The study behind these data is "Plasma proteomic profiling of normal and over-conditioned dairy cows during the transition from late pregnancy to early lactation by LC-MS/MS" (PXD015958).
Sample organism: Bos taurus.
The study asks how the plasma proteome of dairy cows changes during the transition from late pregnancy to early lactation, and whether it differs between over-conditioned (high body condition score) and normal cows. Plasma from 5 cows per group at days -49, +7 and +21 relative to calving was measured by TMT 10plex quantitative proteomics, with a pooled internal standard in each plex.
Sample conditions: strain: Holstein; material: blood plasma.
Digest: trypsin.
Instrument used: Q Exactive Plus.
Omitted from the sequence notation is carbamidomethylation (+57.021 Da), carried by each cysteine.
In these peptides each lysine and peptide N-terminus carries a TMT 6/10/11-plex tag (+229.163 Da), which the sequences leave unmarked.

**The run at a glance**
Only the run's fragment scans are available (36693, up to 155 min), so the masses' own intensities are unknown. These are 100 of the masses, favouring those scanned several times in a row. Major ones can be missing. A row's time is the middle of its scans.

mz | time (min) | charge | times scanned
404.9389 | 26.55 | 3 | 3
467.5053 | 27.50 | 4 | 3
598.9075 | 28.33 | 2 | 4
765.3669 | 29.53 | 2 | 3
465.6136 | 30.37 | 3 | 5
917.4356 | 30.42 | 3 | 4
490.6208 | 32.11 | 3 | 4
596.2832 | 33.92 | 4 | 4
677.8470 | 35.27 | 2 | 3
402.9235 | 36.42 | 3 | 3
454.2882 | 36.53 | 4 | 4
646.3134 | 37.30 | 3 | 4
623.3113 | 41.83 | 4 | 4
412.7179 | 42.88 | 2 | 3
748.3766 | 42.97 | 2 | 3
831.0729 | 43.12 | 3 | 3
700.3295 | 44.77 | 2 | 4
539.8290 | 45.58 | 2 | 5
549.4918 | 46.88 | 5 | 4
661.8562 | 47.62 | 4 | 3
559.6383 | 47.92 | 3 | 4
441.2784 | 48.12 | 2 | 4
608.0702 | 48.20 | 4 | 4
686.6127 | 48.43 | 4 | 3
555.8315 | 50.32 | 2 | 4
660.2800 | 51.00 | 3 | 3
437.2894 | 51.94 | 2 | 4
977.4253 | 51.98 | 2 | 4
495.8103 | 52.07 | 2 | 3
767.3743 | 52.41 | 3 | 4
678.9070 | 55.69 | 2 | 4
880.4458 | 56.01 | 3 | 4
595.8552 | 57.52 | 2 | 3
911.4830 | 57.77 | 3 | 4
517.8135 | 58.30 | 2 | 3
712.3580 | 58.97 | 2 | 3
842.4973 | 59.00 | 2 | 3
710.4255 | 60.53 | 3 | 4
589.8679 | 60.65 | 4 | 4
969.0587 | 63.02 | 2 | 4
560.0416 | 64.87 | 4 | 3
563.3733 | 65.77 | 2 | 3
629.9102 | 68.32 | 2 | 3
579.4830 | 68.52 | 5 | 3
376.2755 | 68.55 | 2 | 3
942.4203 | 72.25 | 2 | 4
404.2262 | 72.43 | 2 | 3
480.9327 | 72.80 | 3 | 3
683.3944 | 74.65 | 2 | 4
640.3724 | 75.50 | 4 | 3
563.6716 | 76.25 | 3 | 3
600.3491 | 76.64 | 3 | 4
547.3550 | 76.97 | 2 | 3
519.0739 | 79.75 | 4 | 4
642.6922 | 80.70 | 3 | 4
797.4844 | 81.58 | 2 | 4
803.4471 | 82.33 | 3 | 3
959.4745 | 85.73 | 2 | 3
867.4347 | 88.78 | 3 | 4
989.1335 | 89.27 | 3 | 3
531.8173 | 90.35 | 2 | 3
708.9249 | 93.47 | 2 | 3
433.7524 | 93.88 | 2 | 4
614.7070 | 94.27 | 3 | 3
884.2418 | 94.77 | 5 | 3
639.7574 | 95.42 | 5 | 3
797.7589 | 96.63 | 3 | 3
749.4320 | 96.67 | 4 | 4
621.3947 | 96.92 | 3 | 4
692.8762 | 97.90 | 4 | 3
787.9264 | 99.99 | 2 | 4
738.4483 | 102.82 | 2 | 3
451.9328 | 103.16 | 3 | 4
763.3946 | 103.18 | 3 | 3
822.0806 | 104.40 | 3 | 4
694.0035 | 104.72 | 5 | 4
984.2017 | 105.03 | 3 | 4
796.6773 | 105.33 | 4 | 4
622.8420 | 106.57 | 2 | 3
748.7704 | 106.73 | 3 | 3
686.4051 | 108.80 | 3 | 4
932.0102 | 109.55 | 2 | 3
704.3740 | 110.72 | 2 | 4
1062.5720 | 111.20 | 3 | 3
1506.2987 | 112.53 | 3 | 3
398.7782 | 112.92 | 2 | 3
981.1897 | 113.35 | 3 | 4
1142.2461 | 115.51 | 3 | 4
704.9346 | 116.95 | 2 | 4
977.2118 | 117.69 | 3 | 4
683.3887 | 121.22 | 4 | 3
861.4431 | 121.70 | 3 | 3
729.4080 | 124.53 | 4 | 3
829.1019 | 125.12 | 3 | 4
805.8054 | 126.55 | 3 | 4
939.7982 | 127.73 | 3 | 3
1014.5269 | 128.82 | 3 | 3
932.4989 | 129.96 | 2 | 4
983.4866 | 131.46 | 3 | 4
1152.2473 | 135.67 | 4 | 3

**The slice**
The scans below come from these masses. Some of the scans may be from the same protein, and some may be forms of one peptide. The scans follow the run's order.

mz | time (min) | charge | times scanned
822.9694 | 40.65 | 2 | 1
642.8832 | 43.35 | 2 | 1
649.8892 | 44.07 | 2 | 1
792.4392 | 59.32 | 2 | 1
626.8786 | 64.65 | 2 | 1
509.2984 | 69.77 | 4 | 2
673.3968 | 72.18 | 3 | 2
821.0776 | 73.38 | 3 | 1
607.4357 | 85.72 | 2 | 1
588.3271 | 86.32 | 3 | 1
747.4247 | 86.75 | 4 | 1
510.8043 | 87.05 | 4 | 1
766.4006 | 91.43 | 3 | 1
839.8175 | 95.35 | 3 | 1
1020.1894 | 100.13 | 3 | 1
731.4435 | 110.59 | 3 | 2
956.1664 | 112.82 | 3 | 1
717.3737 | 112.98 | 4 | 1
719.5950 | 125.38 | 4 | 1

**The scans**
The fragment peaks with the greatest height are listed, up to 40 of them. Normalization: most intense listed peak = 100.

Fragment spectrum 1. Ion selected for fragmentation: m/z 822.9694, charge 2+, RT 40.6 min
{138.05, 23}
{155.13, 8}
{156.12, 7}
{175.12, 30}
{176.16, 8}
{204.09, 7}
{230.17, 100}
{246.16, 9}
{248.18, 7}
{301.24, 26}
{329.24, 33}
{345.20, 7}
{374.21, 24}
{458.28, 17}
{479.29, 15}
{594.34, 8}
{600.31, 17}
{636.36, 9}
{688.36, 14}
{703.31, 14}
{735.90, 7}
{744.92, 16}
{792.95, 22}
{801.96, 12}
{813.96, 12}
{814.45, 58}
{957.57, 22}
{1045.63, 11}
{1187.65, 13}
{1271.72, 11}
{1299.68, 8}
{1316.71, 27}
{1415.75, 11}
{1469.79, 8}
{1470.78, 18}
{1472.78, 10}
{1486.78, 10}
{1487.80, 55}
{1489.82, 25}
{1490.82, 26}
Proposed peptide: VETEKPEQAR
Conf.: 0.99
Identified fragments: {"175.12": "y1+", "230.17": "cleaved tag", "246.16": "y2+", "301.24": "a1+", "329.24": "b1+", "374.21": "y3+", "458.28": "b2+", "479.29": "y6++", "594.34": "y8++", "600.31": "y5+", "636.36": "b7++", "688.36": "b4+", "813.96": "parent-H2O++", "814.45": "parent-NH3++", "957.57": "y6+", "1045.63": "b5+", "1187.65": "y8+", "1271.72": "b7+", "1299.68": "y9-NH3+", "1316.71": "y9+"}

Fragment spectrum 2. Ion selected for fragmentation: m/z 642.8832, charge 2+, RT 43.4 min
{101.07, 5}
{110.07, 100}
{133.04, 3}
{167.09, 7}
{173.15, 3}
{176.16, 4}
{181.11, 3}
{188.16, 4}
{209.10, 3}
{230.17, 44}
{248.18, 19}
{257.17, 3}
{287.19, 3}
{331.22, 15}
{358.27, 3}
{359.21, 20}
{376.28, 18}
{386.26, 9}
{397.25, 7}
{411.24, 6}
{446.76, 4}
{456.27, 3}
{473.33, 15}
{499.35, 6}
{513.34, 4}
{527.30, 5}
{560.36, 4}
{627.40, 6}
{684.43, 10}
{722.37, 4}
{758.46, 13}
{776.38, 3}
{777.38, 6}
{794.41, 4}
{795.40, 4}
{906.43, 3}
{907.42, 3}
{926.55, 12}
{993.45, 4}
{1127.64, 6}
Proposed peptide: EPAPTSPK
Conf.: 0.99
Identified fragments: {"230.17": "cleaved tag", "331.22": "a1+", "358.27": "y1-H2O+", "359.21": "b1+", "376.28": "y1+", "456.27": "b2+", "473.33": "y2+", "527.30": "b3+", "560.36": "y3+", "758.46": "y5+", "926.55": "y7+"}

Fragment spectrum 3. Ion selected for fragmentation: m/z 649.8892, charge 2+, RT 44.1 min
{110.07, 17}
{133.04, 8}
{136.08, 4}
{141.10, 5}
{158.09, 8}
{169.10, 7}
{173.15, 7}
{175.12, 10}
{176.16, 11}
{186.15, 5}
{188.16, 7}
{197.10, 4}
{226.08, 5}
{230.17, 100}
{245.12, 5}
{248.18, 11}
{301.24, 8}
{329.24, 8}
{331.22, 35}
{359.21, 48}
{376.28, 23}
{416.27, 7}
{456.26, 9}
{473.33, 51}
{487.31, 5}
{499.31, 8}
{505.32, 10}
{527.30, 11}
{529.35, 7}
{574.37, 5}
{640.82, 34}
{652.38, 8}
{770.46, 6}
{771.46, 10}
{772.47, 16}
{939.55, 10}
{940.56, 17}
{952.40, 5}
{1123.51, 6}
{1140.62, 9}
Proposed peptide: EPAPTTPK
Conf.: 0.99
Identified fragments: {"230.17": "cleaved tag", "331.22": "a1+", "359.21": "b1+", "376.28": "y1+", "456.26": "b2+", "473.33": "y2+", "499.31": "a3+", "527.30": "b3+", "574.37": "y3+", "772.47": "y5+", "940.56": "y7+"}

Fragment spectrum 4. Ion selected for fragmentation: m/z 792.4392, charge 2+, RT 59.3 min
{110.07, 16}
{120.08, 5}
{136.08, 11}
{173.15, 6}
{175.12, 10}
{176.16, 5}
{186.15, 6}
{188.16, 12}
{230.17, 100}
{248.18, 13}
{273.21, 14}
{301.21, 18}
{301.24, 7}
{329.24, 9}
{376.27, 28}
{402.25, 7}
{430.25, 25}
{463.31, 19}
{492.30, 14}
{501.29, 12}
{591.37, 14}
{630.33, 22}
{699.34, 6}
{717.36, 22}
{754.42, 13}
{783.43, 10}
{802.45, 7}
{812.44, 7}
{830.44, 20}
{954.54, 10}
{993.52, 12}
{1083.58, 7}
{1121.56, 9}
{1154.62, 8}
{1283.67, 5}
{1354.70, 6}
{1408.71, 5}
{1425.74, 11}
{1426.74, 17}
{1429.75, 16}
Proposed peptide: AEAESLYQSK
Conf.: 0.99
Identified fragments: {"136.08": "imm Y", "230.17": "cleaved tag", "273.21": "a1+", "301.21": "b1+", "376.27": "y1+", "402.25": "a2+", "430.25": "b2+", "463.31": "y2+", "501.29": "b3+", "591.37": "y3+", "630.33": "b4+", "717.36": "b5+", "754.42": "y4+", "783.43": "parent-H2O++", "802.45": "a6+", "812.44": "b6-H2O+", "830.44": "b6+", "954.54": "y6+", "1083.58": "y7+", "1121.56": "b8+", "1154.62": "y8+", "1283.67": "y9+"}

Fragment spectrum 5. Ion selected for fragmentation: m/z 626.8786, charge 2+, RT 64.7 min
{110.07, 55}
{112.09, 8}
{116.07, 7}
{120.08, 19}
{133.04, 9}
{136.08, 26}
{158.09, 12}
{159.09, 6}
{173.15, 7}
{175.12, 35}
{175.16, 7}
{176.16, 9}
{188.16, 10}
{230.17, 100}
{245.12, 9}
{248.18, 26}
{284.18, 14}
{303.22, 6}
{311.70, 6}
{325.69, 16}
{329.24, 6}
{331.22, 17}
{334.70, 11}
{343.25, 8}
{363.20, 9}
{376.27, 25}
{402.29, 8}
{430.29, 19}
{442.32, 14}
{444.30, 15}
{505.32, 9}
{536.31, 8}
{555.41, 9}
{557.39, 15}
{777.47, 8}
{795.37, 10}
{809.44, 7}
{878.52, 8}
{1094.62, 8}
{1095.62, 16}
Proposed peptide: TIIYGSTIR
Conf.: 0.65
Other contenders: TLIYGLTSR (confidence 0.10); none of these (confidence 0.25)
Identified fragments (best match): {"112.09": "imm R-NH3", "136.08": "imm Y", "158.09": "y1-NH3+", "175.12": "y1+", "230.17": "cleaved tag", "303.22": "a1+", "331.22": "b1+", "444.30": "b2+", "557.39": "b3+", "777.47": "b5+", "809.44": "y7+"}

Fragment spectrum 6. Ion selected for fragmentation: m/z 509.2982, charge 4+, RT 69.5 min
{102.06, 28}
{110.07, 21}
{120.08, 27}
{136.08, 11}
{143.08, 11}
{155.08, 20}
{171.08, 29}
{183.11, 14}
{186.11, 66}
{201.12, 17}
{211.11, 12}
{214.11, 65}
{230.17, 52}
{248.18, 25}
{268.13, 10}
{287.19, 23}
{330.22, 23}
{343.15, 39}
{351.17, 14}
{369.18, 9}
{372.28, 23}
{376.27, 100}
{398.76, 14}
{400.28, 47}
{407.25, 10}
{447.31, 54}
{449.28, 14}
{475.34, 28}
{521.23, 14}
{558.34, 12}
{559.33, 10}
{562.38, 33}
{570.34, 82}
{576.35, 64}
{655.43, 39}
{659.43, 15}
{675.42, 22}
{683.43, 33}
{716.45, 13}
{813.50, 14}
Proposed peptide: GIP(+15.99)GLP(+15.99)GPP(+15.99)GTPGPSVK
Conf.: 0.65
Other contenders: none of these (confidence 0.35)
Identified fragments: {"230.17": "cleaved tag", "268.13": "internal-P(+15.99)GP", "287.19": "b1+", "330.22": "y4++", "369.18": "internal-PP(+15.99)GT", "372.28": "a2+", "376.27": "y1+", "400.28": "b2+", "407.25": "y6++", "475.34": "y2+", "562.38": "y3+", "570.34": "b4+", "655.43": "a5+", "659.43": "y4+", "683.43": "b5+", "716.45": "y5+", "813.50": "y6+"}

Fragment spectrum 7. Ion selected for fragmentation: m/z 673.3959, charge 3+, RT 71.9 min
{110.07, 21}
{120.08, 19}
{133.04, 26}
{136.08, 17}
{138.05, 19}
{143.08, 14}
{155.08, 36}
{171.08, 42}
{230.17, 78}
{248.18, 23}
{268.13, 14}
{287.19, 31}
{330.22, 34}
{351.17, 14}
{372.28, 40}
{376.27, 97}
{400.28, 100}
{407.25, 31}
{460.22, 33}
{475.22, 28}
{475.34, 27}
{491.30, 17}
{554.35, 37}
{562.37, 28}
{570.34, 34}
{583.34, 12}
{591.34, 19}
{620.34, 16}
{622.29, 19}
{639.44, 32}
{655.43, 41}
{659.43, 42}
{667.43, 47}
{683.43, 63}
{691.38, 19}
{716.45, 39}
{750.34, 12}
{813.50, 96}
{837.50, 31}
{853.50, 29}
Proposed peptide: GIP(+15.99)GLP(+15.99)GPPGTPGPSVK
Conf.: 0.30
Other contenders: GIPGLP(+15.99)GPP(+15.99)GTPGPSVK (confidence 0.25); GIP(+15.99)GLPGPP(+15.99)GTPGPSVK (confidence 0.10); none of these (confidence 0.35)
Identified fragments (best match): {"143.08": "internal-P(+15.99)G-CO", "155.08": "internal-GP", "171.08": "internal-P(+15.99)G", "230.17": "cleaved tag", "268.13": "internal-P(+15.99)GP", "287.19": "b1+", "330.22": "y4++", "372.28": "a2+", "376.27": "y1+", "400.28": "b2+", "407.25": "y6++", "475.34": "y2+", "562.37": "y3+", "570.34": "b4+", "583.34": "y10++", "655.43": "a5+", "659.43": "y4+", "683.43": "b5+", "716.45": "y5+", "813.50": "y6+", "853.50": "b7+"}

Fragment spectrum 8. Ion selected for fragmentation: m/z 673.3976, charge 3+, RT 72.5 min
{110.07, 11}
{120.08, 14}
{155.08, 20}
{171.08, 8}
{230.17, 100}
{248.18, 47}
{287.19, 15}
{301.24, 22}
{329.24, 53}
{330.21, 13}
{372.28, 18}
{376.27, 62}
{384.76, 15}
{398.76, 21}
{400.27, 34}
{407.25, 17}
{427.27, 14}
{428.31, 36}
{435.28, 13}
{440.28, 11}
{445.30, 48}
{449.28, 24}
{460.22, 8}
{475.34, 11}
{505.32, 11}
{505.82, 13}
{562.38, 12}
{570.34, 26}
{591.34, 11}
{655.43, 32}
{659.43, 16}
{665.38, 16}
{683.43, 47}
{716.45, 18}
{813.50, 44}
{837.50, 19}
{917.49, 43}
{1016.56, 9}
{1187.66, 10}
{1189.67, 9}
Proposed peptide: GIP(+15.99)GLPGPP(+15.99)GTPGPSVK
Conf.: 0.70
Other contenders: none of these (confidence 0.30)
Identified fragments: {"230.17": "cleaved tag", "287.19": "b1+", "330.21": "y4++", "372.28": "a2+", "376.27": "y1+", "400.27": "b2+", "407.25": "y6++", "475.34": "y2+", "562.38": "y3+", "570.34": "b4+", "591.34": "y10++", "655.43": "a5+", "659.43": "y4+", "683.43": "b5+", "716.45": "y5+", "813.50": "y6+", "837.50": "b7+", "1187.66": "b11-H2O+"}

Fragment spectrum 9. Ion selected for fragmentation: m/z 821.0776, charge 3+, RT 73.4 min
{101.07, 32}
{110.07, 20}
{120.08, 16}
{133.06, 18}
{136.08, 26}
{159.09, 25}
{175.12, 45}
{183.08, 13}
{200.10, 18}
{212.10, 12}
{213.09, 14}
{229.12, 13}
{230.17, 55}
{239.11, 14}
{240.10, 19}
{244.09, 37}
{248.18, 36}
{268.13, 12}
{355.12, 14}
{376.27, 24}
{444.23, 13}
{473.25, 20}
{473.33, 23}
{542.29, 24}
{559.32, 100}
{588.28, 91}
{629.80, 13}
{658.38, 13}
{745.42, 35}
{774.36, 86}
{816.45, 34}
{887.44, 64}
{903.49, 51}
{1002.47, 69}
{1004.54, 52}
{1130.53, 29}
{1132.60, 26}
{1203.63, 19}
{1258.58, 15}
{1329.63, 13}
Proposed peptide: QDDWLDQQAQTSASVPTSVR
Conf.: 0.99
Identified fragments: {"101.07": "imm Q", "159.09": "imm W", "175.12": "y1+", "200.10": "internal-QA", "229.12": "internal-LD", "230.17": "cleaved tag", "244.09": "internal-DQ", "473.25": "b2+", "542.29": "y5-NH3+", "559.32": "y5+", "588.28": "b3+", "658.38": "y6+", "745.42": "y7+", "774.36": "b4+", "816.45": "y8+", "887.44": "b5+", "903.49": "y9+", "1002.47": "b6+", "1004.54": "y10+", "1130.53": "b7+", "1132.60": "y11+", "1203.63": "y12+", "1258.58": "b8+", "1329.63": "b9+"}

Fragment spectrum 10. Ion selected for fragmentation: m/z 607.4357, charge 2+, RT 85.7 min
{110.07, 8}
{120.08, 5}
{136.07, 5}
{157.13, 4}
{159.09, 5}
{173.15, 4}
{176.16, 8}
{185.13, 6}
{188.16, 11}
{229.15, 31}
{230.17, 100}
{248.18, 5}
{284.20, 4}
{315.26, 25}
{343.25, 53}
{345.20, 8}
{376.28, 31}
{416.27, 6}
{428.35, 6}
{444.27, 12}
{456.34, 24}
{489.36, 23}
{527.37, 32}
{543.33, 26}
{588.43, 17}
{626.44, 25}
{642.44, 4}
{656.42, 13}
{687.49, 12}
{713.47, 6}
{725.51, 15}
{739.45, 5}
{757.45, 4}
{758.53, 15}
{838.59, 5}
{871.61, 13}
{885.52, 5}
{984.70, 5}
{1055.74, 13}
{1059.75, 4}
Proposed peptide: LIAVVLK
Conf.: 0.99
Identified fragments: {"157.13": "internal-IA-CO", "185.13": "internal-IA", "230.17": "cleaved tag", "284.20": "internal-IAV", "315.26": "a1+", "343.25": "b1+", "376.28": "y1+", "428.35": "a2+", "456.34": "b2+", "489.36": "y2+", "527.37": "b3+", "588.43": "y3+", "626.44": "b4+", "687.49": "y4+", "725.51": "b5+", "758.53": "y5+", "838.59": "b6+", "871.61": "y6+"}

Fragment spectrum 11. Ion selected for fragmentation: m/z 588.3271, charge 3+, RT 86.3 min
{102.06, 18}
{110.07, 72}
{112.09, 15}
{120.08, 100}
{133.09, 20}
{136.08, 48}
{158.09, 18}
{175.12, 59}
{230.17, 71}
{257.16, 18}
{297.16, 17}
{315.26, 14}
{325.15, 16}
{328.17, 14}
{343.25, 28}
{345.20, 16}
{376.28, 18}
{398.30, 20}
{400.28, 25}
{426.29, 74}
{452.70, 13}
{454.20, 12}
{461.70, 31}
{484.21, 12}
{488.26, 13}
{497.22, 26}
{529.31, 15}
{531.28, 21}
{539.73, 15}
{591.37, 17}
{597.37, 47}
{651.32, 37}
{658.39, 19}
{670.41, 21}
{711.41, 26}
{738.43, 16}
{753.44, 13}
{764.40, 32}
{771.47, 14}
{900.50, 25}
Proposed peptide: PVPFTEVLYNAQR
Conf.: 0.99
Identified fragments: {"102.06": "imm E", "112.09": "imm R-NH3", "120.08": "imm F", "136.08": "imm Y", "158.09": "y1-NH3+", "175.12": "y1+", "230.17": "cleaved tag", "398.30": "a2+", "426.29": "b2+", "651.32": "y5+", "670.41": "b4+", "753.44": "b5-H2O+", "764.40": "y6+", "771.47": "b5+", "900.50": "b6+"}

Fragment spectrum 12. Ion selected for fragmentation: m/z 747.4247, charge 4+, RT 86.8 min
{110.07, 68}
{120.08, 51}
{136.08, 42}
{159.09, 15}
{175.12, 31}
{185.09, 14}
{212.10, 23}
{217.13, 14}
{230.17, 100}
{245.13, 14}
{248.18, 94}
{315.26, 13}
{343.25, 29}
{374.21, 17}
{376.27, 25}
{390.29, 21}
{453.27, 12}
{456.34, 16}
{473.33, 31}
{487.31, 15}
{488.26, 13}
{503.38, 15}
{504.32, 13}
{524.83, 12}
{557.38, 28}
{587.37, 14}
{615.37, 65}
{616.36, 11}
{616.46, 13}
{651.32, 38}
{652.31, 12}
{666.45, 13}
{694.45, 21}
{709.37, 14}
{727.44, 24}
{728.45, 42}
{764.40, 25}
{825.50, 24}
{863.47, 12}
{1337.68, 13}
Compared with scan 11, this peptide measures about 1223.71 Da heavier. Recurring here: scan 11's y1+, y5+ and y6+.
Proposed peptide: LSGQLPSPSKPVPFTEVLYNAQR
Conf.: 0.99
Identified fragments: {"120.08": "imm F", "136.08": "imm Y", "175.12": "y1+", "185.09": "internal-PS", "217.13": "internal-PF-CO", "230.17": "cleaved tag", "245.13": "internal-PF", "315.26": "a1+", "343.25": "b1+", "374.21": "y3+", "487.31": "b3+", "488.26": "y4+", "587.37": "a4+", "615.37": "b4+", "651.32": "y5+", "727.44": "b10++", "728.45": "b5+", "764.40": "y6+", "825.50": "b6+", "863.47": "y7+", "1337.68": "y11+"}

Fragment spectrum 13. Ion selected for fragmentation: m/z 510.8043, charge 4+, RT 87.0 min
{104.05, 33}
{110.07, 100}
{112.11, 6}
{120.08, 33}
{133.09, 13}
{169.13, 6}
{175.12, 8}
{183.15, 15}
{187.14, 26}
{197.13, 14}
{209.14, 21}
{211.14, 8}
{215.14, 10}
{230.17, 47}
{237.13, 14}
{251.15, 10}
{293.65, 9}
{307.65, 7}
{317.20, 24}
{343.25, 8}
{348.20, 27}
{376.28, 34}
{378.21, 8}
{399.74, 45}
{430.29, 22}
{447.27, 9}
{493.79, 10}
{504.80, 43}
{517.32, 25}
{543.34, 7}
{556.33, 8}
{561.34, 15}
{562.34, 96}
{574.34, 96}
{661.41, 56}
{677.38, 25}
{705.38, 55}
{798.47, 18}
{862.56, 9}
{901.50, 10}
Proposed peptide: SLSGMLTLPLHVGEK
Conf.: 0.99
Identified fragments: {"104.05": "imm M", "110.07": "imm H", "183.15": "internal-LP-CO", "187.14": "internal-LT-CO", "197.13": "internal-LT-H2O", "209.14": "internal-HV-CO", "211.14": "internal-LP", "215.14": "internal-LT", "230.17": "cleaved tag", "237.13": "internal-HV", "251.15": "internal-LH", "317.20": "b1+", "348.20": "internal-PLH", "376.28": "y1+", "399.74": "y5++", "430.29": "b2+", "447.27": "y6-H2O++", "504.80": "y7++", "517.32": "b3+", "556.33": "b4-H2O+", "562.34": "y3+", "574.34": "b4+", "661.41": "y4+", "677.38": "a5+", "705.38": "b5+", "798.47": "y5+", "901.50": "b7-H2O+"}

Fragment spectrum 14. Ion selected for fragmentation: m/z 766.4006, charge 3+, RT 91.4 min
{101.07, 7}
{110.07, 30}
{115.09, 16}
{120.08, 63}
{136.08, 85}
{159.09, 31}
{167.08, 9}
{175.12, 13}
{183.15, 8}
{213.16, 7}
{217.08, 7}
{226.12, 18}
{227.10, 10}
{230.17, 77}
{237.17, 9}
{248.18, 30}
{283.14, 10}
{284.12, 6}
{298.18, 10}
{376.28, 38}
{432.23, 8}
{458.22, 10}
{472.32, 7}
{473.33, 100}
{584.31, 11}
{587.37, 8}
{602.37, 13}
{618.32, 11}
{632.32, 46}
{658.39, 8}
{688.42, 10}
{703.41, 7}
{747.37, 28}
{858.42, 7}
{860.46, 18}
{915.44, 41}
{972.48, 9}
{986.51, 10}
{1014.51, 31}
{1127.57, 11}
Proposed peptide: TWDPEGVIFYGDTNPK
Conf.: 0.99
Identified fragments: {"120.08": "imm F", "136.08": "imm Y", "159.09": "imm W", "213.16": "internal-VI", "217.08": "internal-DT", "227.10": "internal-PE", "230.17": "cleaved tag", "237.17": "y2++", "284.12": "internal-PEG", "376.28": "y1+", "473.33": "y2+", "587.37": "y3+", "632.32": "b3+", "688.42": "y4+", "858.42": "b5+", "860.46": "y6+", "915.44": "b6+", "986.51": "a7+", "1014.51": "b7+"}

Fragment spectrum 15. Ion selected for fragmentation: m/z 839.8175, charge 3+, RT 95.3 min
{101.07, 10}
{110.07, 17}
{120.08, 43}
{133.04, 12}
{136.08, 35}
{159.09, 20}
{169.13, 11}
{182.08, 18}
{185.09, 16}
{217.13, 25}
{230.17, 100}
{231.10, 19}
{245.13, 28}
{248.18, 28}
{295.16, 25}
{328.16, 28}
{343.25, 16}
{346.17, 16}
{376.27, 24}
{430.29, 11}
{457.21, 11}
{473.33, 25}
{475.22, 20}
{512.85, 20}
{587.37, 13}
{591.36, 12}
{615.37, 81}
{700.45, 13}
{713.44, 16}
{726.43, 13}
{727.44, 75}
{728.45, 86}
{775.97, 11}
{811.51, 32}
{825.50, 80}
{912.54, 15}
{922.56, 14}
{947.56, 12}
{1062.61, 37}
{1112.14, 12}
Against scan 12, the neutral mass is about 469.24 Da lighter. Shared peaks include that scan's b1+, b4+, b5+, b6+ and b10++. Moved by the same mass: scan 12's y5+ to 182.08 (y1+ here), y6+ to 295.16 (y2+ here).
Proposed peptide: LSGQLPSPSKPVPFTEVLY
Conf.: 0.99
Identified fragments: {"101.07": "imm Q", "120.08": "imm F", "136.08": "imm Y", "182.08": "y1+", "185.09": "internal-PS", "217.13": "internal-PF-CO", "230.17": "cleaved tag", "231.10": "internal-TE", "245.13": "internal-PF", "295.16": "y2+", "328.16": "internal-PFT-H2O", "343.25": "b1+", "346.17": "internal-PFT", "430.29": "b2+", "475.22": "internal-PFTE", "587.37": "a4+", "615.37": "b4+", "700.45": "a5+", "726.43": "internal-PSPSK", "727.44": "b10++", "728.45": "b5+", "775.97": "b11++", "825.50": "b6+", "912.54": "b7+", "947.56": "b14++", "1062.61": "b16++", "1112.14": "b17++"}

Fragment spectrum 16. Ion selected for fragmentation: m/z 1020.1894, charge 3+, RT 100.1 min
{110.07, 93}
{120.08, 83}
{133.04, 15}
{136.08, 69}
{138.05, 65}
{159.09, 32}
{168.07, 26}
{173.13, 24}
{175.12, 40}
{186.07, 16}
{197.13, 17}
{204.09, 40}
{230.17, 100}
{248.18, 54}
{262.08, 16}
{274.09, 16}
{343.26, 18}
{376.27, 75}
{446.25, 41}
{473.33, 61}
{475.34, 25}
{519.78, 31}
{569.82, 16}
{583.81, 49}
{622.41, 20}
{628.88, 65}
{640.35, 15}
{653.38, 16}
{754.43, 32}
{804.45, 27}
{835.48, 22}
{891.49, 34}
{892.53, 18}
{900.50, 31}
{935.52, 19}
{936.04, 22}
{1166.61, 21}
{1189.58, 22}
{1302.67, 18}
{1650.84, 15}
Proposed peptide: LYFTHFQLEPSYLCEYDFVK isolated at M+1
Conf.: 0.99
Identified fragments: {"110.07": "imm H", "120.08": "imm F", "133.04": "imm C(cam)", "136.08": "imm Y", "230.17": "cleaved tag", "343.26": "b1+", "376.27": "y1+", "446.25": "b5++", "475.34": "y2+", "519.78": "b6++", "583.81": "b7++", "622.41": "y3+", "640.35": "b8++", "653.38": "b3+", "754.43": "b4+", "891.49": "b5+", "900.50": "y5+", "1166.61": "b7+", "1189.58": "y7+"}

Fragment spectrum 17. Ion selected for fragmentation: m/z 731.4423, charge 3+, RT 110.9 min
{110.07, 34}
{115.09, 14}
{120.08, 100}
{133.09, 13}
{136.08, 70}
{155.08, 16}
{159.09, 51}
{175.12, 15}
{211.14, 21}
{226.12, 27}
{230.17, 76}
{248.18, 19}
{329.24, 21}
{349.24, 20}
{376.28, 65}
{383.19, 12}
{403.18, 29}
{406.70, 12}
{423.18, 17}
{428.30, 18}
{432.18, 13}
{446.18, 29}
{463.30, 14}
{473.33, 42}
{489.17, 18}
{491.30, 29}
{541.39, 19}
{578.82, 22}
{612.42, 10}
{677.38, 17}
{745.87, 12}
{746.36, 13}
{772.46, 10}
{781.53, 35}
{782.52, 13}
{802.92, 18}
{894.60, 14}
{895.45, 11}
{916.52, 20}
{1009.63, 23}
Proposed peptide: VVLSSGSGPGLDLPLILGLR
Conf.: 0.90
Identified fragments: {"175.12": "y1+", "230.17": "cleaved tag", "329.24": "b1+", "428.30": "b2+", "541.39": "b3+", "772.46": "b6+", "781.53": "y7+", "894.60": "y8+", "916.52": "b8+", "1009.63": "y9+"}

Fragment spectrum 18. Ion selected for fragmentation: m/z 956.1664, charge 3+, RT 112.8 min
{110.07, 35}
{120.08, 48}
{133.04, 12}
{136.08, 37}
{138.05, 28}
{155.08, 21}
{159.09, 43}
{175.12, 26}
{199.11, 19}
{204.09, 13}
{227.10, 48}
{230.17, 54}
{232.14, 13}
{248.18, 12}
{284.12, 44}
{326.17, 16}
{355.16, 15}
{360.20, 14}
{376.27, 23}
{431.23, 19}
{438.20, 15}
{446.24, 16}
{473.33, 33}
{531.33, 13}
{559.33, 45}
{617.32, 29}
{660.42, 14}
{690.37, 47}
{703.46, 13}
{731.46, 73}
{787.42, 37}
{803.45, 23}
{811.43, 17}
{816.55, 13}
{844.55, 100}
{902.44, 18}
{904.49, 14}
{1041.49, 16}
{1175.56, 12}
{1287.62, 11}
Proposed peptide: LFLGALPGEATSASFCLDGLWAQGR
Conf.: 0.90
Identified fragments: {"120.08": "imm F", "133.04": "imm C(cam)", "155.08": "internal-PG", "159.09": "imm W", "175.12": "y1+", "230.17": "cleaved tag", "232.14": "y2+", "284.12": "internal-PGE", "360.20": "y3+", "431.23": "y4+", "617.32": "y5+", "660.42": "b4+", "703.46": "a5+", "731.46": "b5+", "787.42": "y7+", "816.55": "a6+", "844.55": "b6+", "902.44": "y8+", "1175.56": "y10+"}

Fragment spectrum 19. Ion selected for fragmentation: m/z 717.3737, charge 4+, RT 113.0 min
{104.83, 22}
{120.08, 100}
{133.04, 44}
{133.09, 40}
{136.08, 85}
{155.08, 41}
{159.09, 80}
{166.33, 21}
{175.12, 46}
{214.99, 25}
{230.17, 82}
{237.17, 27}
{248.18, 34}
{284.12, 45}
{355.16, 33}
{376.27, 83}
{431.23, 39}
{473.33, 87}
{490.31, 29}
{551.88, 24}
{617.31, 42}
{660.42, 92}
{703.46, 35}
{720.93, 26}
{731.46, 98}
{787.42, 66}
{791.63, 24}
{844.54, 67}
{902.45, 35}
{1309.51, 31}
The same neutral mass as scan 18, at another charge and at about the same time. Shared peaks include scan 18's b4+, b5+, b6+, y1+, y4+, y5+, y7+ and y8+.
Proposed peptide: LFLGALPGEATSASFCLDGLWAQGR
Conf.: 0.90
Identified fragments: {"120.08": "imm F", "133.04": "imm C(cam)", "155.08": "internal-PG", "159.09": "imm W", "175.12": "y1+", "230.17": "cleaved tag", "284.12": "internal-PGE", "355.16": "internal-PGEA", "431.23": "y4+", "490.31": "b2+", "617.31": "y5+", "660.42": "b4+", "731.46": "b5+", "787.42": "y7+", "844.54": "b6+", "902.45": "y8+"}

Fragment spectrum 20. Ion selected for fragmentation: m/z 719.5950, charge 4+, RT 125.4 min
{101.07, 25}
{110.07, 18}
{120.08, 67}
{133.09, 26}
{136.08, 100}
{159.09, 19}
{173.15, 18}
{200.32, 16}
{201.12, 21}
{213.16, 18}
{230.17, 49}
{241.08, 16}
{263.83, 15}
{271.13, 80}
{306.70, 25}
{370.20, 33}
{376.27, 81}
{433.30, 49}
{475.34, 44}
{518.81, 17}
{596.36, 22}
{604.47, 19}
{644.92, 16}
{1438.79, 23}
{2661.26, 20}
Proposed peptide: unidentified

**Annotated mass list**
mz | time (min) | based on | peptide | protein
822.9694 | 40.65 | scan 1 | VETEKPEQAR | Protein HP-20 homolog (Q2KIT0)
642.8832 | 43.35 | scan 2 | EPAPTSPK | PRG4
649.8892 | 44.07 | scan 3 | EPAPTTPK | PRG4
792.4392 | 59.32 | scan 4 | AEAESLYQSK | KRT1 of Homo sapiens (or a close relative), a contaminant
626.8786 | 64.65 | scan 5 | TIIYGSTIR (uncertain) | -
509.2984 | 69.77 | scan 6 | GIP(+15.99)GLP(+15.99)GPP(+15.99)GTPGPSVK (uncertain) | Protein HP-20 homolog (Q2KIT0), if the peptide is right
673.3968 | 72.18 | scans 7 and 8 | GIP(+15.99)GLPGPP(+15.99)GTPGPSVK (uncertain) | Protein HP-20 homolog (Q2KIT0), if the peptide is right
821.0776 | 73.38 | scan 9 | QDDWLDQQAQTSASVPTSVR | SHBG
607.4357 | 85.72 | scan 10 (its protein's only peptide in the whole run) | LIAVVLK | SERPINA3-2 (or a close relative) (rests on one peptide)
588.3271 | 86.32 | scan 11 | PVPFTEVLYNAQR | Protein HP-20 homolog (Q2KIT0)
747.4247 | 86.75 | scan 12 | LSGQLPSPSKPVPFTEVLYNAQR | Protein HP-20 homolog (Q2KIT0)
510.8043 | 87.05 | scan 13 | SLSGMLTLPLHVGEK | Protein HP-20 homolog (Q2KIT0)
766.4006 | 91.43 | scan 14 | TWDPEGVIFYGDTNPK | SHBG
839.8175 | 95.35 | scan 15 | LSGQLPSPSKPVPFTEVLY | Protein HP-20 homolog (Q2KIT0)
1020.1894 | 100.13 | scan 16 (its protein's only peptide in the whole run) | LYFTHFQLEPSYLCEYDFVK isolated at M+1 | MASP2 (rests on one peptide)
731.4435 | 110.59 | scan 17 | VVLSSGSGPGLDLPLILGLR | SHBG
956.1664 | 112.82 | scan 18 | LFLGALPGEATSASFCLDGLWAQGR | SHBG
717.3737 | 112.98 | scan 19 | LFLGALPGEATSASFCLDGLWAQGR | SHBG
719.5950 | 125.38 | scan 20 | unassigned | -

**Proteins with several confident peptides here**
- Scans 1, 11, 12, 13 and 15: 5 peptides of Protein HP-20 homolog (Q2KIT0). These scans cover residues 75-97, 151-165 and 172-181 of its 191 residues. Scans 6, 7 and 8 may belong here too.
- Scans 2 and 3: 2 peptides of Proteoglycan 4 (PRG4, G3MYM8). These scans cover residues 318-325 and 716-723 of its 1475 residues.
- Scans 9, 14, 17, 18 and 19: 4 peptides of Sex hormone-binding globulin (SHBG, F6PWN7). These scans cover residues 100-115, 219-238, 309-328 and 370-394 of its 425 residues.